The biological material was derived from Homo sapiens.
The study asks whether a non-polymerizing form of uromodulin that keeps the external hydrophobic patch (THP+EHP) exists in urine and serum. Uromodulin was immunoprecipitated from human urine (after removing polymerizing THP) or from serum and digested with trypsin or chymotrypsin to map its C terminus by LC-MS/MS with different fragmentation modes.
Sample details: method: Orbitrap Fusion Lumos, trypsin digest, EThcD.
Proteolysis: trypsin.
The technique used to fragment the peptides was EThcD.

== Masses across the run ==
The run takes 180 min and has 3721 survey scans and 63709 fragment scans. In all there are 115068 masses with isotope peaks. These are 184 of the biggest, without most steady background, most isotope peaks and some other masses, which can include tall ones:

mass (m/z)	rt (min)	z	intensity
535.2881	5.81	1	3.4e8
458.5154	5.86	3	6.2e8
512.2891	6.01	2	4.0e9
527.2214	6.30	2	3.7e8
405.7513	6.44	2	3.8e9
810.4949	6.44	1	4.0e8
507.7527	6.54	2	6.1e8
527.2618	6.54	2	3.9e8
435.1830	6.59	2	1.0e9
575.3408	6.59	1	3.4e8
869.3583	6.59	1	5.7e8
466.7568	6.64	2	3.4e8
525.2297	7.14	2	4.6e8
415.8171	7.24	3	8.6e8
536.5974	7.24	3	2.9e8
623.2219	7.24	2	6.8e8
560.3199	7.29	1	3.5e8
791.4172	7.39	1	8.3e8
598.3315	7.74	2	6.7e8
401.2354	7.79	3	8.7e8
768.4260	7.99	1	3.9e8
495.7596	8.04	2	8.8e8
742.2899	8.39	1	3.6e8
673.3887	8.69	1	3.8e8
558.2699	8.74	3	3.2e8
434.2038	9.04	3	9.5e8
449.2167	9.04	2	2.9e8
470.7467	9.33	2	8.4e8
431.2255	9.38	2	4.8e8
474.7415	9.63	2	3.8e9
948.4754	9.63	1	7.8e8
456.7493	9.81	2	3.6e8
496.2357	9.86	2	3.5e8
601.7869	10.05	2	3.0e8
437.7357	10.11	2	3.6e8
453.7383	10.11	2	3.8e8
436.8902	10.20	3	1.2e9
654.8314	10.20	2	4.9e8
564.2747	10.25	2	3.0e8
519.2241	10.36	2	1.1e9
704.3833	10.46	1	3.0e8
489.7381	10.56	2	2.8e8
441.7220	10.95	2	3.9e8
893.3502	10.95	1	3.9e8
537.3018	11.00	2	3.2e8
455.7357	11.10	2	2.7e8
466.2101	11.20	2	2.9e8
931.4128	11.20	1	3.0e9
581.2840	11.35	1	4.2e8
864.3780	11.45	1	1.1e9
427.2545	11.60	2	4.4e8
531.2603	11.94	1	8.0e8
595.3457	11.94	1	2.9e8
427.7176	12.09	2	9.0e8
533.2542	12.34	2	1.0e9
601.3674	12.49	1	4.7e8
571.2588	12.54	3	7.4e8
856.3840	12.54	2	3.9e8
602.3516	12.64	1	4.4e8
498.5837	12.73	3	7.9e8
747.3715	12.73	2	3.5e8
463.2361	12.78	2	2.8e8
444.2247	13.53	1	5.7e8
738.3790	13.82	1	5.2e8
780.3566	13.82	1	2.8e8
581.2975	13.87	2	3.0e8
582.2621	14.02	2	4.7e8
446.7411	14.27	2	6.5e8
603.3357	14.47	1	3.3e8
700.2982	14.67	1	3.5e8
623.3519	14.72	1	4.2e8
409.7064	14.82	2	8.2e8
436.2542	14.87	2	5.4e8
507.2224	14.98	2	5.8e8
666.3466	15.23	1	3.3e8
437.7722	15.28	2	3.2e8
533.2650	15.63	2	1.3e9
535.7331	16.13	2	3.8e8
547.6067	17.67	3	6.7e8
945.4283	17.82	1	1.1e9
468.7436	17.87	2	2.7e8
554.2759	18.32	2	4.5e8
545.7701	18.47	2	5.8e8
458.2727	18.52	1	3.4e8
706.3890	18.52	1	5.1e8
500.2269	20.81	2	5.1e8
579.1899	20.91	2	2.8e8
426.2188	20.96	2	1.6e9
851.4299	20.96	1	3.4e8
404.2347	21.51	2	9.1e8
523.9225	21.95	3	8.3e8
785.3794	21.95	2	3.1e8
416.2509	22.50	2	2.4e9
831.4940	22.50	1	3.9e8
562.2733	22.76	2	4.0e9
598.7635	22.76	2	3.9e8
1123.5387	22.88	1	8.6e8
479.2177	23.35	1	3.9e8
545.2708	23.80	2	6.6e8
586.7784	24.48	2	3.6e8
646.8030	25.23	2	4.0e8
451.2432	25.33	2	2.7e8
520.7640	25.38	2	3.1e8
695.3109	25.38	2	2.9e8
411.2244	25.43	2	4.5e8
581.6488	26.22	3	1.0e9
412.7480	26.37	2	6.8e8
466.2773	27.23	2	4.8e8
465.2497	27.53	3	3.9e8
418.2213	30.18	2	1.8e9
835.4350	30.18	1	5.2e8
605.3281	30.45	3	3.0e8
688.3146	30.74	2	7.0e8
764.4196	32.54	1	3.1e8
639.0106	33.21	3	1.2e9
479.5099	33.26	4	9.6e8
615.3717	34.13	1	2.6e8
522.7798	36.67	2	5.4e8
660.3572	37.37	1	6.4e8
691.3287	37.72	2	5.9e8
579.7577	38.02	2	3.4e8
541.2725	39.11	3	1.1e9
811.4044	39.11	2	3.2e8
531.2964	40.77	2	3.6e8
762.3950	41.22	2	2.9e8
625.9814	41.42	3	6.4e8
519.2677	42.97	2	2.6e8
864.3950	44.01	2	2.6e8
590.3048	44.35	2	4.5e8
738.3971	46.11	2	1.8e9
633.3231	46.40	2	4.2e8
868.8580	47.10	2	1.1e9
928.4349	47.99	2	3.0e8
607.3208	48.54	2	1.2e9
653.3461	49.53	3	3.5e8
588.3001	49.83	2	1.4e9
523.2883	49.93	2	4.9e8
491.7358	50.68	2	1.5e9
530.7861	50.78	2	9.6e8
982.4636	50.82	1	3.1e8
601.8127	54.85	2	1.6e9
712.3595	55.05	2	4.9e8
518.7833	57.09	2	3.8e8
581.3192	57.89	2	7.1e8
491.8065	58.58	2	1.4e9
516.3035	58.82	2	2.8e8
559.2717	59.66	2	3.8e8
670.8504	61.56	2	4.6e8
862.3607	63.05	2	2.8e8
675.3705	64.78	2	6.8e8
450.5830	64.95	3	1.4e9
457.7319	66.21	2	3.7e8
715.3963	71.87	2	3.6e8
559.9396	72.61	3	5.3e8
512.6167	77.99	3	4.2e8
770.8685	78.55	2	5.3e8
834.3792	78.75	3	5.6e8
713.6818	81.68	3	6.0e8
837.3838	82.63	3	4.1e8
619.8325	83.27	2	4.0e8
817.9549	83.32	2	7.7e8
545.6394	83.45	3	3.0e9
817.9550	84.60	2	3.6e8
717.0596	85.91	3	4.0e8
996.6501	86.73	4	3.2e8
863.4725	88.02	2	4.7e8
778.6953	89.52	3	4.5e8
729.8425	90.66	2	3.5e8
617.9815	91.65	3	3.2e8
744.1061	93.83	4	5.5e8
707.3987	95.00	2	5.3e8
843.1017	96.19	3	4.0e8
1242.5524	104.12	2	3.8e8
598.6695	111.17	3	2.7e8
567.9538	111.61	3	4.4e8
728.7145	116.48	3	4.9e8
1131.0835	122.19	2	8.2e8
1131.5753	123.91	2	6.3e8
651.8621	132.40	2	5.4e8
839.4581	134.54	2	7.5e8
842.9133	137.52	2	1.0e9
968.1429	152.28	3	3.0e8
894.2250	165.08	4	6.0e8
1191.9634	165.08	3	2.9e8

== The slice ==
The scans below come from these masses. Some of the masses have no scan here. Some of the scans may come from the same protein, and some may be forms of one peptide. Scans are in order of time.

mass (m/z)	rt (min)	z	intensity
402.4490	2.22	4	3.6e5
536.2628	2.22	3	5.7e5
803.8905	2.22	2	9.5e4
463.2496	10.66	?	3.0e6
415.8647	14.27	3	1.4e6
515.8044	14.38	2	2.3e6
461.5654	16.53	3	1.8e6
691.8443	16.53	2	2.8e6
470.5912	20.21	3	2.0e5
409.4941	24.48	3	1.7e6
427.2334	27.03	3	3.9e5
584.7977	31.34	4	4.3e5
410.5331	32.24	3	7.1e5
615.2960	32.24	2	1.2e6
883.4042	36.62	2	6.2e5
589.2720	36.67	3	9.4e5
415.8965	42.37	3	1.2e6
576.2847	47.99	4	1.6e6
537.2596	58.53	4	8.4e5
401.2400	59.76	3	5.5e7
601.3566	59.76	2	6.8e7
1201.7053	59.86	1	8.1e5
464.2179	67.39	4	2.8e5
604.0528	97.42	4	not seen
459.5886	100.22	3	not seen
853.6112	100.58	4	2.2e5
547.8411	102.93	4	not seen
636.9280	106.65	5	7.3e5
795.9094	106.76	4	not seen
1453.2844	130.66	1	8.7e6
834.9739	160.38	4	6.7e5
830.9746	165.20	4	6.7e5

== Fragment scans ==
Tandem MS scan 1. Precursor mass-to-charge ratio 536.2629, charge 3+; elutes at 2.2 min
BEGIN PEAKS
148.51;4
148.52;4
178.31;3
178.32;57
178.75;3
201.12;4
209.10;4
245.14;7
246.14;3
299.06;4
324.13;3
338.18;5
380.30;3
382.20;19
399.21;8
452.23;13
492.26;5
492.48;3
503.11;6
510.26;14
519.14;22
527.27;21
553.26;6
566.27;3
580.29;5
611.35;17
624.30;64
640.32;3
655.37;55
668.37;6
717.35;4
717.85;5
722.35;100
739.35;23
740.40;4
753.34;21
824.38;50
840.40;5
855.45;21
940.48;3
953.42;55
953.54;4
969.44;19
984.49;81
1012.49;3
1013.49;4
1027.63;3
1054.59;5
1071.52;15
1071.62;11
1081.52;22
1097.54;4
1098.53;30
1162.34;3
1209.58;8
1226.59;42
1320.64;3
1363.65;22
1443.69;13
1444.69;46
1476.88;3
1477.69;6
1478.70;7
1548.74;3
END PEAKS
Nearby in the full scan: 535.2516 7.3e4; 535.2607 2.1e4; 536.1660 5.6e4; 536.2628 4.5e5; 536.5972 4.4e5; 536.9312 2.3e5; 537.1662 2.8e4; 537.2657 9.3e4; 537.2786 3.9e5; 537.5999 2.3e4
Assignments:
y5	640.32
y7	840.40
y8	969.44
y9	1097.54
z2	245.14
z3	382.20
z5	624.30
z6	753.34
z7	824.38
z8	953.42
z12	1443.69
z12^2	722.35
b9	1081.52
b10	1209.58
c3	399.21
c4	527.27
c5	655.37
c7	855.45
c8	984.49
c9	1098.53
c10	1226.59
c11	1363.65
c12	1477.69
c12^2	739.35
z2+H	246.14
z12+H	1444.69
c12+i	1478.70
First choice: FHPQKEAENQHNK
Posterior probability: 99%
Source protein: Beta-1,4-glucuronyltransferase 1 (B4GAT1, O43505)

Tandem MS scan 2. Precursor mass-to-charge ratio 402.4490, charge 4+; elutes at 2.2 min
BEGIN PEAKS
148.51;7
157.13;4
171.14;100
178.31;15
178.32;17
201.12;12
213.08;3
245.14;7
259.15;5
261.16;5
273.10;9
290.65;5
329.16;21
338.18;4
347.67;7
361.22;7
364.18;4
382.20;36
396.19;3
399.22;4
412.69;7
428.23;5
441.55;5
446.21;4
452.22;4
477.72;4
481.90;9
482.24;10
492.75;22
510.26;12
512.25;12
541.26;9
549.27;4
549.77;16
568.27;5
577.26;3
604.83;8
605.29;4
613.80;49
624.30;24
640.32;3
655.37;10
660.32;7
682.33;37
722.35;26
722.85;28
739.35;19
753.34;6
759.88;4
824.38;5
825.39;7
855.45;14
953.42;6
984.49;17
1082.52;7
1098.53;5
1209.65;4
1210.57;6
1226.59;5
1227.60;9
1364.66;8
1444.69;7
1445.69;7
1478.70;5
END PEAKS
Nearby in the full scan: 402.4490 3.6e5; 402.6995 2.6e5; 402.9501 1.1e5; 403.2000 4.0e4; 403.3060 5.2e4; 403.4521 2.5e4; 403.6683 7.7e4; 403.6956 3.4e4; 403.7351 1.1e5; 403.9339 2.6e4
Same neutral mass as scan 1, at another charge and at about the same time. Recurring here: that scan's y5, z2, z3, z5, z6, z7, z8 and z12^2.
Assignments:
y2	261.16
y5	640.32
y9^2	549.27
y11^3	441.55
z2	245.14
z3	382.20
z5	624.30
z6	753.34
z7	824.38
z7^2	412.69
z8	953.42
z12^2	722.35
z12^3	481.90
b9^2	541.26
b10^2	605.29
c3	399.22
c5	655.37
c7	855.45
c7^2	428.23
c8	984.49
c8^2	492.75
c9	1098.53
c9^2	549.77
c10	1226.59
c10^2	613.80
c11^2	682.33
c12^2	739.35
z7+H	825.39
z9+H	1082.52
z12+H	1444.69
b3-H2O	364.18
z12^3+i	482.24
z12^2+i	722.85
z12+H+i	1445.69
First choice: FHPQKEAENQHNK
Posterior probability: 99%
Source protein: Beta-1,4-glucuronyltransferase 1 (B4GAT1, O43505)

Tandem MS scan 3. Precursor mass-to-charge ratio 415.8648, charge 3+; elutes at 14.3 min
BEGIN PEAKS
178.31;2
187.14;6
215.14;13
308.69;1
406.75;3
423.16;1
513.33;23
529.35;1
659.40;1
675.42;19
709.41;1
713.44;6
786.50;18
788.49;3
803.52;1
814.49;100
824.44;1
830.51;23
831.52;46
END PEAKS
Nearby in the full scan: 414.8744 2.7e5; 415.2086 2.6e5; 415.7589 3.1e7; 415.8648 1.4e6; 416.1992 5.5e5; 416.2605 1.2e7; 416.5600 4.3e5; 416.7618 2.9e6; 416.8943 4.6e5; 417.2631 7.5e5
Assignments:
z6	709.41
z7	824.44
c3	423.16
First choice: EM[+15.9949]EDTLNHLK
Posterior probability: 60%
Other possibilities: anything else (40%)
Source protein: Insulin-like growth factor-binding protein 3 (IGFBP3, P17936), if the peptide is right

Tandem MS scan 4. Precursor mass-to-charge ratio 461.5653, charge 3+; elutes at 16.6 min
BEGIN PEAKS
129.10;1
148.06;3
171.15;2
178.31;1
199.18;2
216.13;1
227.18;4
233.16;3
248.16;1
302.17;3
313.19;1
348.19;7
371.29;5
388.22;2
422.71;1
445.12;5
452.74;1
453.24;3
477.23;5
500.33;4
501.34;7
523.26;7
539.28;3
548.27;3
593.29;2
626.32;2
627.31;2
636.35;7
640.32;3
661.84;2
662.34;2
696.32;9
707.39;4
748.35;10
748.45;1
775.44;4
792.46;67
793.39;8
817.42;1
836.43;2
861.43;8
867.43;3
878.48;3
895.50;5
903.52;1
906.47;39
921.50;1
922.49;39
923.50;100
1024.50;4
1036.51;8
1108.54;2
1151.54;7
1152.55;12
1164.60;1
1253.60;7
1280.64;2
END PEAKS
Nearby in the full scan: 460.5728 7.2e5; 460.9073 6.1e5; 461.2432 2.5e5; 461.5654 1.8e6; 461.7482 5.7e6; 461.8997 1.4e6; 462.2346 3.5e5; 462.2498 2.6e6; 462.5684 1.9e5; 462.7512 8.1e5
Assignments:
y2	248.16
y4	539.28
z4	523.26
z5	636.35
z6	707.39
z7	836.43
z9	1036.51
z10	1151.54
z11^2	640.32
b2	216.13
b8^2	422.71
c2	233.16
c3	348.19
c4	477.23
c5	548.27
c7	748.35
c8	861.43
c9	1024.50
c10	1152.55
c11	1253.60
c11^2	627.31
y1-H2O	129.10
y8-H2O^2	453.24
z11+H	1280.64
First choice: SKDEAEALYQTK
Posterior probability: 99%
Source protein: Keratin, type II cytoskeletal 1b (KRT77, Q7Z794) (or a close relative), a common contaminant

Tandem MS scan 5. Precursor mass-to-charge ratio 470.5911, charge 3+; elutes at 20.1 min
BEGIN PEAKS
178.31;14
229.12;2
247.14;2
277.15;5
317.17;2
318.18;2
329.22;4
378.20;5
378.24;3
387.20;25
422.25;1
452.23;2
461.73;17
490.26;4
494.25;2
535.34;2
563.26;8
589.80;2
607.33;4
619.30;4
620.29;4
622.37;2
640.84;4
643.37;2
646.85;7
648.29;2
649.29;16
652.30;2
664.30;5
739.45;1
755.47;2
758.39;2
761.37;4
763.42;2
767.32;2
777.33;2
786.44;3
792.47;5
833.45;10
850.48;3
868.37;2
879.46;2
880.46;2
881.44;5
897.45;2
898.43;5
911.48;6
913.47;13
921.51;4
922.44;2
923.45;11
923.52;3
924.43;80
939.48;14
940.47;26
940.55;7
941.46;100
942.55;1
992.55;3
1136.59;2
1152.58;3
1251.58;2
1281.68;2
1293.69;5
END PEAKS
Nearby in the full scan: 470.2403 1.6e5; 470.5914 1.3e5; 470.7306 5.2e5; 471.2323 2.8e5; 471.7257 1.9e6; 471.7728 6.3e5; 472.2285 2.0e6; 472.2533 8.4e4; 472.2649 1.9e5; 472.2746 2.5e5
Assignments:
z4	490.26
z5	619.30
z10	1136.59
z11^2	646.85
c3	422.25
c4	535.34
c5	622.37
c7	792.47
c8	921.51
c9	992.55
c10	1152.58
c11^2	640.84
z11+H	1293.69
First choice: TRFISLGEAC[+57.0215]KK
Posterior probability: 90%
Source protein: Complement C3 (C3, P01024)

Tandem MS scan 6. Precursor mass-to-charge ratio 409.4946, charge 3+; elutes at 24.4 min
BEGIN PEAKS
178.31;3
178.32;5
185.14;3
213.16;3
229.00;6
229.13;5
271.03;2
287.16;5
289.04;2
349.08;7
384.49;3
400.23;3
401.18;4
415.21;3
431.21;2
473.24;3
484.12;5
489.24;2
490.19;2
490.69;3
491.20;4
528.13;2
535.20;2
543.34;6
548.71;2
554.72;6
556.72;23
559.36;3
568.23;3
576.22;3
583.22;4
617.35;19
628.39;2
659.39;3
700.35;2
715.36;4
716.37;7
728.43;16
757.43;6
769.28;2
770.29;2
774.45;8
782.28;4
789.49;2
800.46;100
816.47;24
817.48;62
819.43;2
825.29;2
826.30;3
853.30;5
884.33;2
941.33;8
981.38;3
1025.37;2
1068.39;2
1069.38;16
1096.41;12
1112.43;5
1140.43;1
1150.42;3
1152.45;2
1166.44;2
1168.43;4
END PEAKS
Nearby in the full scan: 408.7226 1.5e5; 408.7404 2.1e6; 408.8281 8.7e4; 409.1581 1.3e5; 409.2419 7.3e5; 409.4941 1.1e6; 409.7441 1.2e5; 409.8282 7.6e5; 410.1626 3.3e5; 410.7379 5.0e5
Assignments:
y8	1112.43
y8^2	556.72
z8	1096.41
z8^2	548.71
c6	826.30
c8	1069.38
c8^2	535.20
y3-NH3	401.18
c6-H	825.29
First choice: NSYM[+15.9949]HC[+57.0215]NER
Posterior probability: 75%
Other possibilities: anything else (25%)
Source protein: Nebulin-related-anchoring protein (NRAP, Q86VF7), if the peptide is right

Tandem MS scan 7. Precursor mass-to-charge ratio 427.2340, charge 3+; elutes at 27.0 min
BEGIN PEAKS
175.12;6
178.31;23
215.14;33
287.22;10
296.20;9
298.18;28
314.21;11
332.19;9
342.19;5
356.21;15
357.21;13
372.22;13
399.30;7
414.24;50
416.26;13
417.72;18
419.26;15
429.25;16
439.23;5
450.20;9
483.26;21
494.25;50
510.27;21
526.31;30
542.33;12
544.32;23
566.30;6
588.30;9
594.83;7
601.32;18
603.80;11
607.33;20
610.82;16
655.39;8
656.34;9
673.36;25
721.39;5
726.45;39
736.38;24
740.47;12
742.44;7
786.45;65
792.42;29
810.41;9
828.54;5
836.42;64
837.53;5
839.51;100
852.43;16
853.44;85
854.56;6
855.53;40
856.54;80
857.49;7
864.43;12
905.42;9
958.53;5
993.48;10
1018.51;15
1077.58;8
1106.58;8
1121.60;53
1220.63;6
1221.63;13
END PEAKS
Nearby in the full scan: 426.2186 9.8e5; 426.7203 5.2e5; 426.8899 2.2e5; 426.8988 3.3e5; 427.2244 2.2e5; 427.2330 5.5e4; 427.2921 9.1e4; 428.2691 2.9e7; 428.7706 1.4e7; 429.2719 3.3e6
Assignments:
y1	175.12
y3	439.23
y4	510.27
z4	494.25
z5	607.33
z6	736.38
b3	314.21
b3-H2O	296.20
c5-H	544.32
c6-H	673.36
c7-H	786.45
c8-H	857.49
c9-H	958.53
c10-H	1121.60
First choice: LSLDVEIATYR
Posterior probability: 90%
Source protein: Keratin, type II cytoskeletal 1b (KRT77, Q7Z794) (or a close relative), a common contaminant

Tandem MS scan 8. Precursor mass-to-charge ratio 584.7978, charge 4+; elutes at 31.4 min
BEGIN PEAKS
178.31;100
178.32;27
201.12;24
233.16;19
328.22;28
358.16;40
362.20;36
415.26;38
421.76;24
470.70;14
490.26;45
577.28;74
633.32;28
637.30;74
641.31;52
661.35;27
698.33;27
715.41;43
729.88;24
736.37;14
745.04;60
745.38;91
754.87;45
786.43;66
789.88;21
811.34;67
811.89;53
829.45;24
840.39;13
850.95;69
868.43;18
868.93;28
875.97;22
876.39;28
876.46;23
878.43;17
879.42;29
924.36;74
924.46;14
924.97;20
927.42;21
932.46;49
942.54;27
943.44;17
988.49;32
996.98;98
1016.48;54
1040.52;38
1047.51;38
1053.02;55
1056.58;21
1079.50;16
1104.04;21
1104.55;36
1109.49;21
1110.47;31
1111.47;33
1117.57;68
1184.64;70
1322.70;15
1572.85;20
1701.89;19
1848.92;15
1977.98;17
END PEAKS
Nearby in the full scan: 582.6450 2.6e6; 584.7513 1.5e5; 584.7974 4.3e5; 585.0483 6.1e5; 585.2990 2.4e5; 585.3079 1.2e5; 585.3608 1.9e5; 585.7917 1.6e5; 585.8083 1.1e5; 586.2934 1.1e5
Assignments:
z6	715.41
z7	829.45
z8	942.54
z9	1056.58
z10	1184.64
z11^2	661.35
z12^2	729.88
z13^2	786.43
z14^2	850.95
z15^2	924.46
z16^2	988.49
z17^2	1053.02
z18^3	745.04
c2	233.16
c3	362.20
c4	490.26
c5	637.30
c7	879.42
c8	1016.48
c9^2	577.28
c10^2	641.31
c11^2	698.33
c12^2	754.87
c13^2	811.89
c14^2	868.43
c16^2	996.98
c17^2	1047.51
c18^2	1104.04
c18^3	736.37
z11+H	1322.70
z13+H	1572.85
z14+H	1701.89
z15+H	1848.92
z18^3+i	745.38
c14^2+i	868.93
z15^2+i	924.97
c18^2+i	1104.55
First choice: SKEQM[+15.9949]ELHHQNLNLQETLK
Posterior probability: 99%
Source protein: Oxidized low-density lipoprotein receptor 1 (OLR1, P78380)

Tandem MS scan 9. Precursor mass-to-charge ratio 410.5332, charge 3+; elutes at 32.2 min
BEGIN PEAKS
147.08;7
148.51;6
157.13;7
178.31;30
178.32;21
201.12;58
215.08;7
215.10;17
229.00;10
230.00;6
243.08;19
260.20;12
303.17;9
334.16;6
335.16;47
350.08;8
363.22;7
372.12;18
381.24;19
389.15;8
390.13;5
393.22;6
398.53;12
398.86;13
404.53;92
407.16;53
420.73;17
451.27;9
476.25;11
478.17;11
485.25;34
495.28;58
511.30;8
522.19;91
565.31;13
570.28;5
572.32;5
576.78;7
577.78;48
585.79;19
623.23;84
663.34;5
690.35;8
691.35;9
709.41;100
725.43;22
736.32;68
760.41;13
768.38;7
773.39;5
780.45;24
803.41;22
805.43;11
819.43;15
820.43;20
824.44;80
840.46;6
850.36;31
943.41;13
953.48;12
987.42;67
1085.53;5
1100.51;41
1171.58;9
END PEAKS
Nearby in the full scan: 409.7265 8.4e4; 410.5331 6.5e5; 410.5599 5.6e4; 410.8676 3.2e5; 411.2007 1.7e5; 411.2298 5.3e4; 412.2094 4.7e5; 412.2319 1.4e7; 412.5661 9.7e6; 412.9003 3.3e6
Assignments:
y2	260.20
y4	511.30
y6	725.43
y6^2	363.22
y7	840.46
y7^2	420.73
y8^2	485.25
z3	381.24
z4	495.28
z6	709.41
z7	824.44
z8	953.48
b3	390.13
c1	147.08
c3	407.16
c4	522.19
c5	623.23
c6	736.32
c7	850.36
c8	987.42
c9	1100.51
y8-H2O^2	476.25
z9+H	1085.53
b2-H2O	243.08
b3-H2O	372.12
precursor-H2O^3	404.53
First choice: EMEDTLNHLK
Posterior probability: 99%
Source protein: Insulin-like growth factor-binding protein 3 (IGFBP3, P17936)

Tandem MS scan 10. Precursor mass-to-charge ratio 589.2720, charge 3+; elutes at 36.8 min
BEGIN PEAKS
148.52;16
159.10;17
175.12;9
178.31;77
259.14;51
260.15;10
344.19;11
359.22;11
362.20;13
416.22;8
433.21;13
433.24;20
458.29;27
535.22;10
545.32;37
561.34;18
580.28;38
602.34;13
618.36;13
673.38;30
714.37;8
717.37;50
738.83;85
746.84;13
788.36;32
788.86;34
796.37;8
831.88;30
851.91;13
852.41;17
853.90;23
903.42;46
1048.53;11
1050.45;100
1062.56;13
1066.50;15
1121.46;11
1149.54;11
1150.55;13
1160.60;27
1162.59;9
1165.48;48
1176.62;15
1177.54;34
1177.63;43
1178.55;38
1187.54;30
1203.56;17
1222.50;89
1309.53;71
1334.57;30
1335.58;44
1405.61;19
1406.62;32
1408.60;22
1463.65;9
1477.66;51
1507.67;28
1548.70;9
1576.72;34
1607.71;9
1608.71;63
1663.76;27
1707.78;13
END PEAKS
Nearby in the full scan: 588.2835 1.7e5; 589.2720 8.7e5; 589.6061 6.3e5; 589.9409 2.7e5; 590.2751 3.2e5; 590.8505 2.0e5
Assignments:
y1	175.12
y5	561.34
y6	618.36
y9	1066.50
y10	1203.56
y13^2	746.84
y14^2	796.37
z1	159.10
z2	260.15
z3	359.22
z4	458.29
z5	545.32
z6	602.34
z7	717.37
z10	1187.54
z11	1334.57
z12	1405.61
z13^2	738.83
z14^2	788.36
z15^2	831.88
b5	416.22
c4	362.20
c5	433.24
c6	580.28
c8	903.42
c9	1050.45
c10	1165.48
c11	1222.50
c12	1309.53
c13	1408.60
c14	1507.67
c15	1608.71
y2-NH3	259.14
z11+H	1335.58
z12+H	1406.62
z13+H	1477.66
z14+H	1576.72
z15+H	1663.76
c15-H	1607.71
z14^2+i	788.86
First choice: SSVAAM[+15.9949]HWM[+15.9949]DGSVVTR
Posterior probability: 99%
Source protein: Vitamin K-dependent protein Z (PROZ, P22891)

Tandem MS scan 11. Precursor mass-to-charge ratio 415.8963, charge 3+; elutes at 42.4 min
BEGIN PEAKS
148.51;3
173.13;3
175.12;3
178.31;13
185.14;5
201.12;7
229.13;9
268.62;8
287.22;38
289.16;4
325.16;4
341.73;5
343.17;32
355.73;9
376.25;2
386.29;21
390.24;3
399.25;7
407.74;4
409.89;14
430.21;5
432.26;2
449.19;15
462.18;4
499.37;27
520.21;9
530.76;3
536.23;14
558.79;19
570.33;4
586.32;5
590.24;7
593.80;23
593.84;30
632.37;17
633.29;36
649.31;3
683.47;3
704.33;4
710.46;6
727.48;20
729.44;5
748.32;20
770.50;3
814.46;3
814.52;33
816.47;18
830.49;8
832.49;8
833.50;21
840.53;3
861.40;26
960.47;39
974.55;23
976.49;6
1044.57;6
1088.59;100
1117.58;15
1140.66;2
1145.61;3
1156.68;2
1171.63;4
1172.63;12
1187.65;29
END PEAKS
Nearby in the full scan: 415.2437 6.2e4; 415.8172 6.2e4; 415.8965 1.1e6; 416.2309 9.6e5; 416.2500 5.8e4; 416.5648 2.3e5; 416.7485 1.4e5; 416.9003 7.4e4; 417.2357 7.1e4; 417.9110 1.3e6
Assignments:
y1	175.12
y2	289.16
y3	449.19
y4	536.23
y4^2	268.62
y5	649.31
y5^2	325.16
y8	976.49
z4	520.21
z5	633.29
z6	748.32
z7	861.40
z8	960.47
z9^2	558.79
b6	710.46
b6^2	355.73
b7^2	399.25
c2	287.22
c3	386.29
c4	499.37
c6	727.48
c7	814.52
c8	974.55
c9	1088.59
y7-H2O^2	430.21
z9+H	1117.58
b7-H2O^2	390.24
precursor-H2O^3	409.89
internal-LS-CO	173.13
internal-LS	201.12
First choice: LRVLDLSC[+57.0215]NR
Posterior probability: 99%
Source protein: Monocyte differentiation antigen CD14 (CD14, P08571)

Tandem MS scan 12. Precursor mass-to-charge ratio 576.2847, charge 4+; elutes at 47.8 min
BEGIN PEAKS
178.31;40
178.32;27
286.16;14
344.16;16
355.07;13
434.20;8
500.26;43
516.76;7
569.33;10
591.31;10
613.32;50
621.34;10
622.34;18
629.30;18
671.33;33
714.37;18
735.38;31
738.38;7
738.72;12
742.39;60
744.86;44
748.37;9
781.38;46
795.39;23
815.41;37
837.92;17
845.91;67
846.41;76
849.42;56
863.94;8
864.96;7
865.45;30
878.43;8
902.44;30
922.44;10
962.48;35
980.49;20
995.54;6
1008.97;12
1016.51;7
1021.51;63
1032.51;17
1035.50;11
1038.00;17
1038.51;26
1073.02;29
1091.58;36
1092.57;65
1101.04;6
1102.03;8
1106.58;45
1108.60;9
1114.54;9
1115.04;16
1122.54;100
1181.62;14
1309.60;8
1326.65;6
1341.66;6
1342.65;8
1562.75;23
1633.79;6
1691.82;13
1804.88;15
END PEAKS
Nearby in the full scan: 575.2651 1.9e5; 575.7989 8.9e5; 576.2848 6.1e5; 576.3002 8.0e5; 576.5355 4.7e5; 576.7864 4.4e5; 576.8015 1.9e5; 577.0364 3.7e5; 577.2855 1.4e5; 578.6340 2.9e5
Assignments:
z5	613.32
z6	714.37
z7	815.41
z8	962.48
z12^2	781.38
z13^2	837.92
z14^2	902.44
z15^2	980.49
z16^2	1038.00
c3	344.16
c4	500.26
c5	629.30
c6	742.39
c8	995.54
c9	1181.62
c9^2	591.31
c10	1341.66
c10^2	671.33
c11^2	744.86
c12^2	795.39
c16^2	1008.97
c17^2	1073.02
z10+H	1309.60
z12+H	1562.75
z14+H	1804.88
z16^2+i	1038.51
c10+i	1342.65
First choice: NPDRELRPWC[+57.0215]FTTDPNKR
Posterior probability: 99%
Source protein: Plasminogen (PLG, P00747)

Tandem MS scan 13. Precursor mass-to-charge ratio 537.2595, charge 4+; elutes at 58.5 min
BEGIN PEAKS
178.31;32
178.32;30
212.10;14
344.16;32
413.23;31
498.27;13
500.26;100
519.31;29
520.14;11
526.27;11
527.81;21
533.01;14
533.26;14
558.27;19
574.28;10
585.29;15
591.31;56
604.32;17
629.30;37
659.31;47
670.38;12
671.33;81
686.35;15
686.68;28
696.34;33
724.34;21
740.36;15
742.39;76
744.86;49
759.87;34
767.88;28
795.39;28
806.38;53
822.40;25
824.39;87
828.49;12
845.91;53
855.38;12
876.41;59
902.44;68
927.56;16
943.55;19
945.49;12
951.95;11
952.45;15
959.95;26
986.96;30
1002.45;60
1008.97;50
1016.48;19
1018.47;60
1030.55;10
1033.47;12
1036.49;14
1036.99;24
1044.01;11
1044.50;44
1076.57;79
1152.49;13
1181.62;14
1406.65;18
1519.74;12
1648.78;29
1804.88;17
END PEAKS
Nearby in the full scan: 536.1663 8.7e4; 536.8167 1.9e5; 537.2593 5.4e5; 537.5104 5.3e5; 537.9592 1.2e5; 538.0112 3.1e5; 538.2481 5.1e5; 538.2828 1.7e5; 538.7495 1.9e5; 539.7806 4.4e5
Compared with scan 12, this peptide measures about 156.10 Da lighter. Recurring here: scan 12's c5, c6, c9, c9^2, c10^2, c11^2, c12^2 and c16^2. Moved by the same mass, divided by the ion's charge: that scan's z6 to 558.27 (z5 here), z7 to 659.31 (z6 here), z8 to 806.38 (z7 here), z13^2 to 759.87 (z12^2 here), z14^2 to 824.39 (z13^2 here).
Assignments:
y5	574.28
y7	822.40
y12^2	767.88
z5	558.27
z6	659.31
z7	806.38
z9	1152.49
z12^2	759.87
z13^2	824.39
z14^2	902.44
z15^2	959.95
b2	212.10
c3	344.16
c4	500.26
c5	629.30
c6	742.39
c8^2	498.27
c9	1181.62
c9^2	591.31
c10^2	671.33
c11^2	744.86
c12^2	795.39
c13^2	845.91
c15^2	951.95
c16^2	1008.97
z11+H	1406.65
z12+H	1519.74
z13+H	1648.78
z14+H	1804.88
precursor-NH3^4	533.01
precursor-NH3^4+i	533.26
c15^2+i	952.45
First choice: NPDRELRPWC[+57.0215]FTTDPNK
Posterior probability: 99%
Source protein: Plasminogen (PLG, P00747)

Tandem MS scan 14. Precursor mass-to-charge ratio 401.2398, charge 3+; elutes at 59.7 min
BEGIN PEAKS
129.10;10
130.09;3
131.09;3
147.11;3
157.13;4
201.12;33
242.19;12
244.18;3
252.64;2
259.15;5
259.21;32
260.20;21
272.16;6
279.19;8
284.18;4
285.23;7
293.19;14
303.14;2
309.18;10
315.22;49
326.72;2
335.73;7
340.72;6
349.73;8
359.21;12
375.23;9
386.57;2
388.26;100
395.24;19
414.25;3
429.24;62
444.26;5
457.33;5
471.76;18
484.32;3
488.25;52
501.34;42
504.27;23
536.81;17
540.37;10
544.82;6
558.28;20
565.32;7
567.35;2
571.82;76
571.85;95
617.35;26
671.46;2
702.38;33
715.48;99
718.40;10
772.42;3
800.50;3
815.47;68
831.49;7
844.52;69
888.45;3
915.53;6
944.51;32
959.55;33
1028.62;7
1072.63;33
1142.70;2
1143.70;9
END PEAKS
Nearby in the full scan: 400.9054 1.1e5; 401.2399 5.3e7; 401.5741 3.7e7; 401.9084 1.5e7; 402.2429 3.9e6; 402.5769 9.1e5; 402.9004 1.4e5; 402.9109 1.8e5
Assignments:
y1	147.11
y2	260.20
y3	375.23
y4	504.27
y4^2	252.64
y5	617.35
y5^2	309.18
y6	718.40
y7	831.49
y9^2	544.82
z1	131.09
z2	244.18
z3	359.21
z4	488.25
z6	702.38
z7	815.47
z8	944.51
b2	242.19
b4	484.32
b5^2	293.19
b6^2	349.73
b7^2	414.25
b8^2	471.76
c2	259.21
c3	388.26
c4	501.34
c6	715.48
c7	844.52
c8	959.55
c9	1072.63
y1-H2O	129.10
y1-NH3	130.09
b5-H2O	567.35
b5-H2O^2	284.18
b6-H2O^2	340.72
precursor-H2O^3	395.24
First choice: LKELTLEDLK
Posterior probability: 99%
Source protein: Monocyte differentiation antigen CD14 (CD14, P08571)

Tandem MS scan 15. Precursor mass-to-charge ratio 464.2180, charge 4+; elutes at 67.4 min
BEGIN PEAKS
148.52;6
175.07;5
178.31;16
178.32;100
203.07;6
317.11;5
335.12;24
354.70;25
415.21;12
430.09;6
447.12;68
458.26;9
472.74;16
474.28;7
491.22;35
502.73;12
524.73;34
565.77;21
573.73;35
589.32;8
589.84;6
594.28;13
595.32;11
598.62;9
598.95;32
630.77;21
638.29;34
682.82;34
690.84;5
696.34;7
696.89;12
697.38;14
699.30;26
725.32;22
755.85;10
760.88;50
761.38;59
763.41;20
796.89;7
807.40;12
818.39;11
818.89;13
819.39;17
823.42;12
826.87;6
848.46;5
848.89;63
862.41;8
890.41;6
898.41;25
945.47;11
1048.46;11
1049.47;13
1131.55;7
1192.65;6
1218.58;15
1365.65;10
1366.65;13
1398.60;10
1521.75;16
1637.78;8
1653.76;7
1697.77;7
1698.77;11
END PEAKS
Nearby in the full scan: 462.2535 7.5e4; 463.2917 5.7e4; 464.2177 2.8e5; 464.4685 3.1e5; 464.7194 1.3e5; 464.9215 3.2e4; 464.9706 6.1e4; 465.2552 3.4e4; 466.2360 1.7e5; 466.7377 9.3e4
Assignments:
y3	474.28
y5^2	354.70
y6	823.42
y10^2	690.84
z3	458.26
z4	595.32
z6	807.40
z7^2	472.74
z8^2	565.77
z10^2	682.82
z11^2	760.88
z12^2	818.39
b2	203.07
b9^2	573.73
c3	335.12
c4	491.22
c5	638.29
c6	725.32
c8	1048.46
c8^2	524.73
c10^2	630.77
c11^2	699.30
c12^2	755.85
c13^2	848.89
z7+H	945.47
z8+H	1131.55
z9+H	1218.58
z10+H	1365.65
z11+H	1521.75
a2	175.07
z11^2+i	761.38
z12^2+i	818.89
z12^2+2i	819.39
c8+i	1049.47
z10+H+i	1366.65
First choice: DSDRFSWHDPHLWR
Posterior probability: 99%
Source protein: Protein amnionless (AMN, Q9BXJ7)

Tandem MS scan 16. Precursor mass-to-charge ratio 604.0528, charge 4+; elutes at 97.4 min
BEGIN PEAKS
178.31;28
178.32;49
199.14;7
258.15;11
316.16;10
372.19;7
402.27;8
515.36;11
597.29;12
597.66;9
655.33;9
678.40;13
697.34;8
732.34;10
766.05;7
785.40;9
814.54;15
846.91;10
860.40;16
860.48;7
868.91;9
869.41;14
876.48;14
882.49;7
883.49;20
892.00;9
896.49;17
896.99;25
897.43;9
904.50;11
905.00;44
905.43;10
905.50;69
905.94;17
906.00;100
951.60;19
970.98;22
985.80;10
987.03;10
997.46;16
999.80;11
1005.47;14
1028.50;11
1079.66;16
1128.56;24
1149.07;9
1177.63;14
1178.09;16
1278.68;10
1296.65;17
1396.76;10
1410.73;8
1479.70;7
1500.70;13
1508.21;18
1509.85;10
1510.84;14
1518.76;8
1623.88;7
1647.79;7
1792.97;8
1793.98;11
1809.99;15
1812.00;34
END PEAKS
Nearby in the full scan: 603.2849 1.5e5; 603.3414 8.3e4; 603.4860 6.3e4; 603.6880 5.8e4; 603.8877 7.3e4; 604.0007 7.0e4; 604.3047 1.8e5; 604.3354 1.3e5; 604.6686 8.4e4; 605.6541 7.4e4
Assignments:
z11^2	697.34
z14^2	868.91
z18^3	766.05
c5	678.40
c9	1177.63
c12	1518.76
c13	1647.79
c15^2	970.98
c16^2	1028.50
c18^2	1128.56
c7-H	905.50
z14^2+i	869.41
First choice: TLWLFDIDRDPEERHDLSR
Posterior probability: 90%
Source protein: Arylsulfatase B (ARSB, P15848)

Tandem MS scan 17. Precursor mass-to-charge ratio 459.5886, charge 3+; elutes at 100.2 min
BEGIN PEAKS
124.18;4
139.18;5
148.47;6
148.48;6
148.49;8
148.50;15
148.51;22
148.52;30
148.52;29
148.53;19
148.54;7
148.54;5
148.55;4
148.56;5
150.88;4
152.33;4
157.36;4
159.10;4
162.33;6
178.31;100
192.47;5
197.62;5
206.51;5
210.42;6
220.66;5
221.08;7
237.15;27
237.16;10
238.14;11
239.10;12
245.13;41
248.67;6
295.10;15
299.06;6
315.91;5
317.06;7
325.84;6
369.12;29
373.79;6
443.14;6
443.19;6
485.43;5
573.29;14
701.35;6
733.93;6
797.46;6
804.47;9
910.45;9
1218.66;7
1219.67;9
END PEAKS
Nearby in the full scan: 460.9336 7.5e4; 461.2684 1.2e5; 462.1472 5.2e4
Assignments: no assignments
First choice: none found

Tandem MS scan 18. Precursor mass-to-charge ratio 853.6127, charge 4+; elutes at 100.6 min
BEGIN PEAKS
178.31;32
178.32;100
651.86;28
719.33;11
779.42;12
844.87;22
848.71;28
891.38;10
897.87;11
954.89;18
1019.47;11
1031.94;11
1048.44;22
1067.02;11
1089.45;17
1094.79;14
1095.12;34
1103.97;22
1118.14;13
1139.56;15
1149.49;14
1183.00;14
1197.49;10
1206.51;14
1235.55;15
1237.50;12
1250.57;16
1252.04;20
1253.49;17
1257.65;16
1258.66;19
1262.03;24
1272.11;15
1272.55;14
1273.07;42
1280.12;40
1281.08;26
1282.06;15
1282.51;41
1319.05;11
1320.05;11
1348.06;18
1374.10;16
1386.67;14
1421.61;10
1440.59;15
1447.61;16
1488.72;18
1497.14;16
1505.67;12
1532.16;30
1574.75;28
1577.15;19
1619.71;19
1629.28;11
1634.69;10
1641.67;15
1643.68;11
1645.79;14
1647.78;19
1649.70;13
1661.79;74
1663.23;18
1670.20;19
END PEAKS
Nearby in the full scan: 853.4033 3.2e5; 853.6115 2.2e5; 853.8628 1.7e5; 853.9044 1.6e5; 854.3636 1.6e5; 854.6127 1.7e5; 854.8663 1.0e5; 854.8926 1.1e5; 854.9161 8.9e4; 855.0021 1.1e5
Assignments:
y27^3	1094.79
z5	719.33
z7	891.38
z8	1019.47
z10	1235.55
z18^2	1103.97
z20^2	1183.00
c8	1048.44
c9	1149.49
c10	1206.51
c12	1505.67
c13	1619.71
c17^2	1031.94
c18^2	1089.45
c20^2	1197.49
c22^2	1319.05
c24^2	1440.59
c25^2	1497.14
c26^2	1577.15
y27^3+i	1095.12
First choice: ENC[+57.0215]VM[+15.9949]MLHTGLWNDAPC[+57.0215]DSEKDGWIC[+57.0215]EK
Posterior probability: 55%
Other possibilities: ENC[+57.0215]VMM[+15.9949]LHTGLWNDAPC[+57.0215]DSEKDGWIC[+57.0215]EK (45%)
Source protein: C-type lectin domain family 4 member G (CLEC4G, Q6UXB4)

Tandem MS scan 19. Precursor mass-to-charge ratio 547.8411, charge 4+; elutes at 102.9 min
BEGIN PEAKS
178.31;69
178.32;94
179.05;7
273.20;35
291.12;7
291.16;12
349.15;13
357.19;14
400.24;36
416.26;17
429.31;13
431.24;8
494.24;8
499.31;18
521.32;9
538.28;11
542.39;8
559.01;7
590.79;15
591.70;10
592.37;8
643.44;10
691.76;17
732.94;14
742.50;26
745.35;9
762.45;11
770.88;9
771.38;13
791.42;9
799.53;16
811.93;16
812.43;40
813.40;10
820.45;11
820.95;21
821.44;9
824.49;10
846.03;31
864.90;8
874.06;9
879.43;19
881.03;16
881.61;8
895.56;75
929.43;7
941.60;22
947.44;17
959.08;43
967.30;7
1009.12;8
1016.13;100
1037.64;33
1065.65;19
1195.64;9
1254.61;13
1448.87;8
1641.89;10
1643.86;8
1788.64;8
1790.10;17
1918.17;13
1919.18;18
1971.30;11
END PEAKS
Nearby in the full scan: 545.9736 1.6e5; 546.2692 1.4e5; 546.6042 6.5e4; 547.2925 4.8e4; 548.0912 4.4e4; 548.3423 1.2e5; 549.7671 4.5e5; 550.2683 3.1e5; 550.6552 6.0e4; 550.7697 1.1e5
Assignments:
y4	416.26
y10	1037.64
z4	400.24
z5	499.31
z17^2	824.49
z18^2	881.03
z19^2	959.08
z20^3	691.76
b17^3	591.70
c2	273.20
c3	429.31
c4	542.39
c5	643.44
c6	742.50
c7	799.53
c9	941.60
c14^2	732.94
c16^2	846.03
c17	1790.10
c17^2	895.56
c19	1918.17
c20^2	1016.13
z15+H	1448.87
c19+i	1919.18
First choice: VRRLTVGAAQVPAQLLVGALR
Posterior probability: 99%
Source protein: Monocyte differentiation antigen CD14 (CD14, P08571)

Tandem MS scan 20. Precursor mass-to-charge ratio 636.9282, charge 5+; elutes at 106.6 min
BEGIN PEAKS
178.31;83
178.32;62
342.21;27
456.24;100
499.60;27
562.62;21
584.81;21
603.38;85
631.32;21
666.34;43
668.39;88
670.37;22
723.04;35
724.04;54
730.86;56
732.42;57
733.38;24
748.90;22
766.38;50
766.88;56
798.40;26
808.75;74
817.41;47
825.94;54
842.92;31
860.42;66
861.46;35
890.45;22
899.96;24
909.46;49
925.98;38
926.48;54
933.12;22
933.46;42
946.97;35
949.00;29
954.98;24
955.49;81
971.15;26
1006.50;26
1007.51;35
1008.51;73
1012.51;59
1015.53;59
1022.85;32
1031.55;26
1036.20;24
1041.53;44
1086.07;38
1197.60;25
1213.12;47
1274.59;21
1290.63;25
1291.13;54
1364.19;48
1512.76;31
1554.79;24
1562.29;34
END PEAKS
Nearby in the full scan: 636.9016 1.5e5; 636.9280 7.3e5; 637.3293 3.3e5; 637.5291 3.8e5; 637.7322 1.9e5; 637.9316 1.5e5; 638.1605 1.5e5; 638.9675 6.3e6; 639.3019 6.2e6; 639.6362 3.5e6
Assignments:
y9	1031.55
y13^2	748.90
y13^3	499.60
z5	603.38
z6	732.42
z9	1015.53
z15^2	825.94
z16^2	861.46
z17^2	925.98
z18^2	1007.51
z19^3	724.04
z24^3	909.46
b15^2	842.92
c4	456.24
c6	668.39
c9	1012.51
c10^2	584.81
c11^2	666.34
c12^2	730.86
c13^2	766.38
c16^2	899.96
c19^3	723.04
c21^3	798.40
c22^3	817.41
c23^3	860.42
c25^3	933.12
c27^3	1008.51
c13^2+i	766.88
z17^2+i	926.48
c25^3+i	933.46
First choice: VAMHLVC[+57.0215]PSRYEAAVPDPREPGEFALLR
Posterior probability: 99%
Source protein: Beta-1,4-glucuronyltransferase 1 (B4GAT1, O43505)

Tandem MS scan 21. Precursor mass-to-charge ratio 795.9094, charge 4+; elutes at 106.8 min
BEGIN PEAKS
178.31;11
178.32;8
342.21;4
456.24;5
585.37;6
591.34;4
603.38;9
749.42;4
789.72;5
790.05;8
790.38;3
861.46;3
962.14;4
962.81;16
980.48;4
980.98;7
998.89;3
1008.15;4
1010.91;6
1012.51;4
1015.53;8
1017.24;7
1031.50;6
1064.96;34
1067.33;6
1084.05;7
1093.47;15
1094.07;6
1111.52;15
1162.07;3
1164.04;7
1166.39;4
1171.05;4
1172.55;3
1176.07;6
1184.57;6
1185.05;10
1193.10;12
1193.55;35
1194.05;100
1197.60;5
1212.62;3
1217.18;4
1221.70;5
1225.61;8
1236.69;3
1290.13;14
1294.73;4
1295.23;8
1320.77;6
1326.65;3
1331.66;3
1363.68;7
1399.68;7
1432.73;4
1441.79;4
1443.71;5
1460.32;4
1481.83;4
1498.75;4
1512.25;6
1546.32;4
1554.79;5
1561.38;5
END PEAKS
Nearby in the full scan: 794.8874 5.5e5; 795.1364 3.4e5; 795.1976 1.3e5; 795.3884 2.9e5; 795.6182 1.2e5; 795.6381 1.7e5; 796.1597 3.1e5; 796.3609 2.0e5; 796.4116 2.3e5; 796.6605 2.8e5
The same neutral mass as scan 20, in a different charge state and at about the same time. Shared peaks include that scan's c4, c9, z5, z9 and z16^2.
Assignments:
z5	603.38
z9	1015.53
z16^2	861.46
b12	1443.71
c4	456.24
c9	1012.51
c11	1331.66
c19^2	1084.05
c22^2	1225.61
c23^2	1290.13
c24^2	1363.68
c27^2	1512.25
First choice: VAMHLVC[+57.0215]PSRYEAAVPDPREPGEFALLR
Posterior probability: 90%
Source protein: Beta-1,4-glucuronyltransferase 1 (B4GAT1, O43505)

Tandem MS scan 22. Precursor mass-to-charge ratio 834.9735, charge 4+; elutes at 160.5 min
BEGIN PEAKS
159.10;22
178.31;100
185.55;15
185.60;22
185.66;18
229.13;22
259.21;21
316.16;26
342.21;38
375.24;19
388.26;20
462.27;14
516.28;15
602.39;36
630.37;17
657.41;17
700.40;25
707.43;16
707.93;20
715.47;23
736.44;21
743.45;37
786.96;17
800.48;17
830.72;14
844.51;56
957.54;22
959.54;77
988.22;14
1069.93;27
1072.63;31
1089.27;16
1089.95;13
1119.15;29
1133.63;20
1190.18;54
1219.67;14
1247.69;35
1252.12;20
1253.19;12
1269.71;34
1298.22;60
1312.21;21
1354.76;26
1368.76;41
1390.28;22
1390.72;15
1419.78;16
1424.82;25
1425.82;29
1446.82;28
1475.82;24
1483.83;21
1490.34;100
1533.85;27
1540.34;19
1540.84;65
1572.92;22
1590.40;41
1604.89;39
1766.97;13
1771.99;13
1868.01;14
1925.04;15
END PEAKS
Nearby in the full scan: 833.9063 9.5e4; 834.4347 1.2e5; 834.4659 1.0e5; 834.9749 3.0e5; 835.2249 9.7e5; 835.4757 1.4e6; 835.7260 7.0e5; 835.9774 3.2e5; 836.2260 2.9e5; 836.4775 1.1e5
Compared with scan 14, this peptide measures about 2135.17 Da heavier. The peaks in common include that scan's c2, c3, c6, c7, c8 and c9.
Assignments:
y3	375.24
y4	462.27
y28^2	1483.83
z1	159.10
z6	630.37
z7	743.45
z8	800.48
z14	1424.82
z22^2	1133.63
z23^2	1190.18
z24^2	1247.69
z25^2	1312.21
z26^2	1368.76
z28^2	1475.82
z29^2	1540.34
z30^3	1069.93
b28^3	988.22
c2	259.21
c3	388.26
c5	602.39
c6	715.47
c7	844.51
c8	959.54
c9	1072.63
c11^2	657.41
c12^2	707.93
c13^2	736.44
c14	1572.92
c14^2	786.96
c17^2	957.54
c20^2	1119.15
c23^2	1269.71
c24^2	1298.22
c25^2	1354.76
c26^2	1390.28
c27^2	1446.82
c28^2	1490.34
c29^2	1533.85
c30^2	1590.40
z14+H	1425.82
z17+H	1766.97
z18+H	1868.01
z19+H	1925.04
precursor-NH3^4	830.72
z29^2+i	1540.84
First choice: LKELTLEDLKITGTM[+15.9949]PPLPLEATGLALSSLR
Posterior probability: 99%
Source protein: Monocyte differentiation antigen CD14 (CD14, P08571)

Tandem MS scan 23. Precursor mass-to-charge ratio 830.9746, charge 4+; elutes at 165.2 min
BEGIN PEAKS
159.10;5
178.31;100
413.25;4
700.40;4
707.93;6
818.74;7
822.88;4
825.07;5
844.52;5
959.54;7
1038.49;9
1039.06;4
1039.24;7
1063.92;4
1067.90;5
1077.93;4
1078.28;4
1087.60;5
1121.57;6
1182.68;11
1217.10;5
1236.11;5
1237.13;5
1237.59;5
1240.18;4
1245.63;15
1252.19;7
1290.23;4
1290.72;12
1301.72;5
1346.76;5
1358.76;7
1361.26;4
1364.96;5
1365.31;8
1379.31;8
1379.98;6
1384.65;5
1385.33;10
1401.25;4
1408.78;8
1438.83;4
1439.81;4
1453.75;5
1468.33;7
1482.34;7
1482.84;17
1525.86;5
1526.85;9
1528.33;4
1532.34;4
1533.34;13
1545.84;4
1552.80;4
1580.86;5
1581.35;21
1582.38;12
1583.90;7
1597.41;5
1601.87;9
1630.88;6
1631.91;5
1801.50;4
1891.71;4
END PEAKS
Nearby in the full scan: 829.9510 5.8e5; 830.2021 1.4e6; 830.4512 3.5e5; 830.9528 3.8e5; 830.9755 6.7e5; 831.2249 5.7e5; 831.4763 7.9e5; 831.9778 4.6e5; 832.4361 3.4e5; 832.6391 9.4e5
Against scan 22, this peptide measures about 16.00 Da lighter. Shared peaks include that scan's c7, c8, c12^2 and z1. Shifted by that mass, divided by the ion's charge: scan 22's c24^2 to 1290.23, c25^2 to 1346.76, c27^2 to 1438.83, c28^2 to 1482.34, c29^2 to 1525.86.
Assignments:
z1	159.10
z29^2	1532.34
c7	844.52
c8	959.54
c12^2	707.93
c24^2	1290.23
c25^2	1346.76
c27^2	1438.83
c28^2	1482.34
c29^2	1525.86
c30^2	1582.38
c24^2+i	1290.72
c28^2+i	1482.84
First choice: LKELTLEDLKITGTMPPLPLEATGLALSSLR
Posterior probability: 90%
Source protein: Monocyte differentiation antigen CD14 (CD14, P08571)

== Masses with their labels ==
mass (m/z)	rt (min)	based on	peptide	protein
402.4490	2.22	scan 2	FHPQKEAENQHNK	B4GAT1
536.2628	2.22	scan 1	FHPQKEAENQHNK	B4GAT1
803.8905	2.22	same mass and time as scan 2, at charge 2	FHPQKEAENQHNK	B4GAT1
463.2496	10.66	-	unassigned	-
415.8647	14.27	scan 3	EM[+15.9949]EDTLNHLK (uncertain)	IGFBP3, if the peptide is right
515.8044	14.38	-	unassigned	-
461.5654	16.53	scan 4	SKDEAEALYQTK	KRT77 (or a close relative), a contaminant
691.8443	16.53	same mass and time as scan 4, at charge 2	SKDEAEALYQTK	KRT77 (or a close relative), a contaminant
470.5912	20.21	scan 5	TRFISLGEAC[+57.0215]KK	C3
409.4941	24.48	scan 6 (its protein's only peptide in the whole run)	NSYM[+15.9949]HC[+57.0215]NER (uncertain)	NRAP, if the peptide is right (rests on one peptide)
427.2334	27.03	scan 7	LSLDVEIATYR	KRT77 (or a close relative), a contaminant
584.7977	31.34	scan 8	SKEQM[+15.9949]ELHHQNLNLQETLK	OLR1
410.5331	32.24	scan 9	EMEDTLNHLK	IGFBP3
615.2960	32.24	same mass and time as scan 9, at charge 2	EMEDTLNHLK	IGFBP3
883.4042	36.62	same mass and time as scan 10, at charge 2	SSVAAM[+15.9949]HWM[+15.9949]DGSVVTR	PROZ
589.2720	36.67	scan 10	SSVAAM[+15.9949]HWM[+15.9949]DGSVVTR	PROZ
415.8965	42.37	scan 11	LRVLDLSC[+57.0215]NR	CD14
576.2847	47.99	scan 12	NPDRELRPWC[+57.0215]FTTDPNKR	PLG
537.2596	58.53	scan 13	NPDRELRPWC[+57.0215]FTTDPNK	PLG
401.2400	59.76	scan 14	LKELTLEDLK	CD14
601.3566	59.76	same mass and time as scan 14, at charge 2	LKELTLEDLK	CD14
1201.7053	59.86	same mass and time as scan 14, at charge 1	LKELTLEDLK	CD14
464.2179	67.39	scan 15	DSDRFSWHDPHLWR	AMN
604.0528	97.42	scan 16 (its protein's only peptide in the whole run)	TLWLFDIDRDPEERHDLSR	ARSB (rests on one peptide)
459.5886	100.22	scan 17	unassigned	-
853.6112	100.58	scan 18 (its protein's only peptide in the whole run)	ENC[+57.0215]VM[+15.9949]MLHTGLWNDAPC[+57.0215]DSEKDGWIC[+57.0215]EK (site uncertain)	CLEC4G (rests on one peptide)
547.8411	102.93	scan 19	VRRLTVGAAQVPAQLLVGALR	CD14
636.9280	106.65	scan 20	VAMHLVC[+57.0215]PSRYEAAVPDPREPGEFALLR	B4GAT1
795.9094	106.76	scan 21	VAMHLVC[+57.0215]PSRYEAAVPDPREPGEFALLR	B4GAT1
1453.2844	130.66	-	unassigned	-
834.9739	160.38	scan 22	LKELTLEDLKITGTM[+15.9949]PPLPLEATGLALSSLR	CD14
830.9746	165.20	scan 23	LKELTLEDLKITGTMPPLPLEATGLALSSLR	CD14

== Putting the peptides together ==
- Scans 1, 2, 20 and 21: 2 peptides of Beta-1,4-glucuronyltransferase 1 (B4GAT1, O43505). These scans cover residues 153-180 and 382-394 of its 415 residues.
- Scans 4 and 7: 2 peptides of Keratin, type II cytoskeletal 1b (KRT77, Q7Z794), a common contaminant. These scans cover residues 349-360 and 457-467 of its 578 residues. 1 of the peptides could also come from a close relative.
- Scans 11, 14, 19, 22 and 23: 4 peptides of Monocyte differentiation antigen CD14 (CD14, P08571). These scans cover residues 91-111, 118-148 and 299-308 of its 375 residues.
- Scans 12 and 13: 2 peptides of Plasminogen (PLG, P00747). These scans cover residues 236-253 of its 810 residues.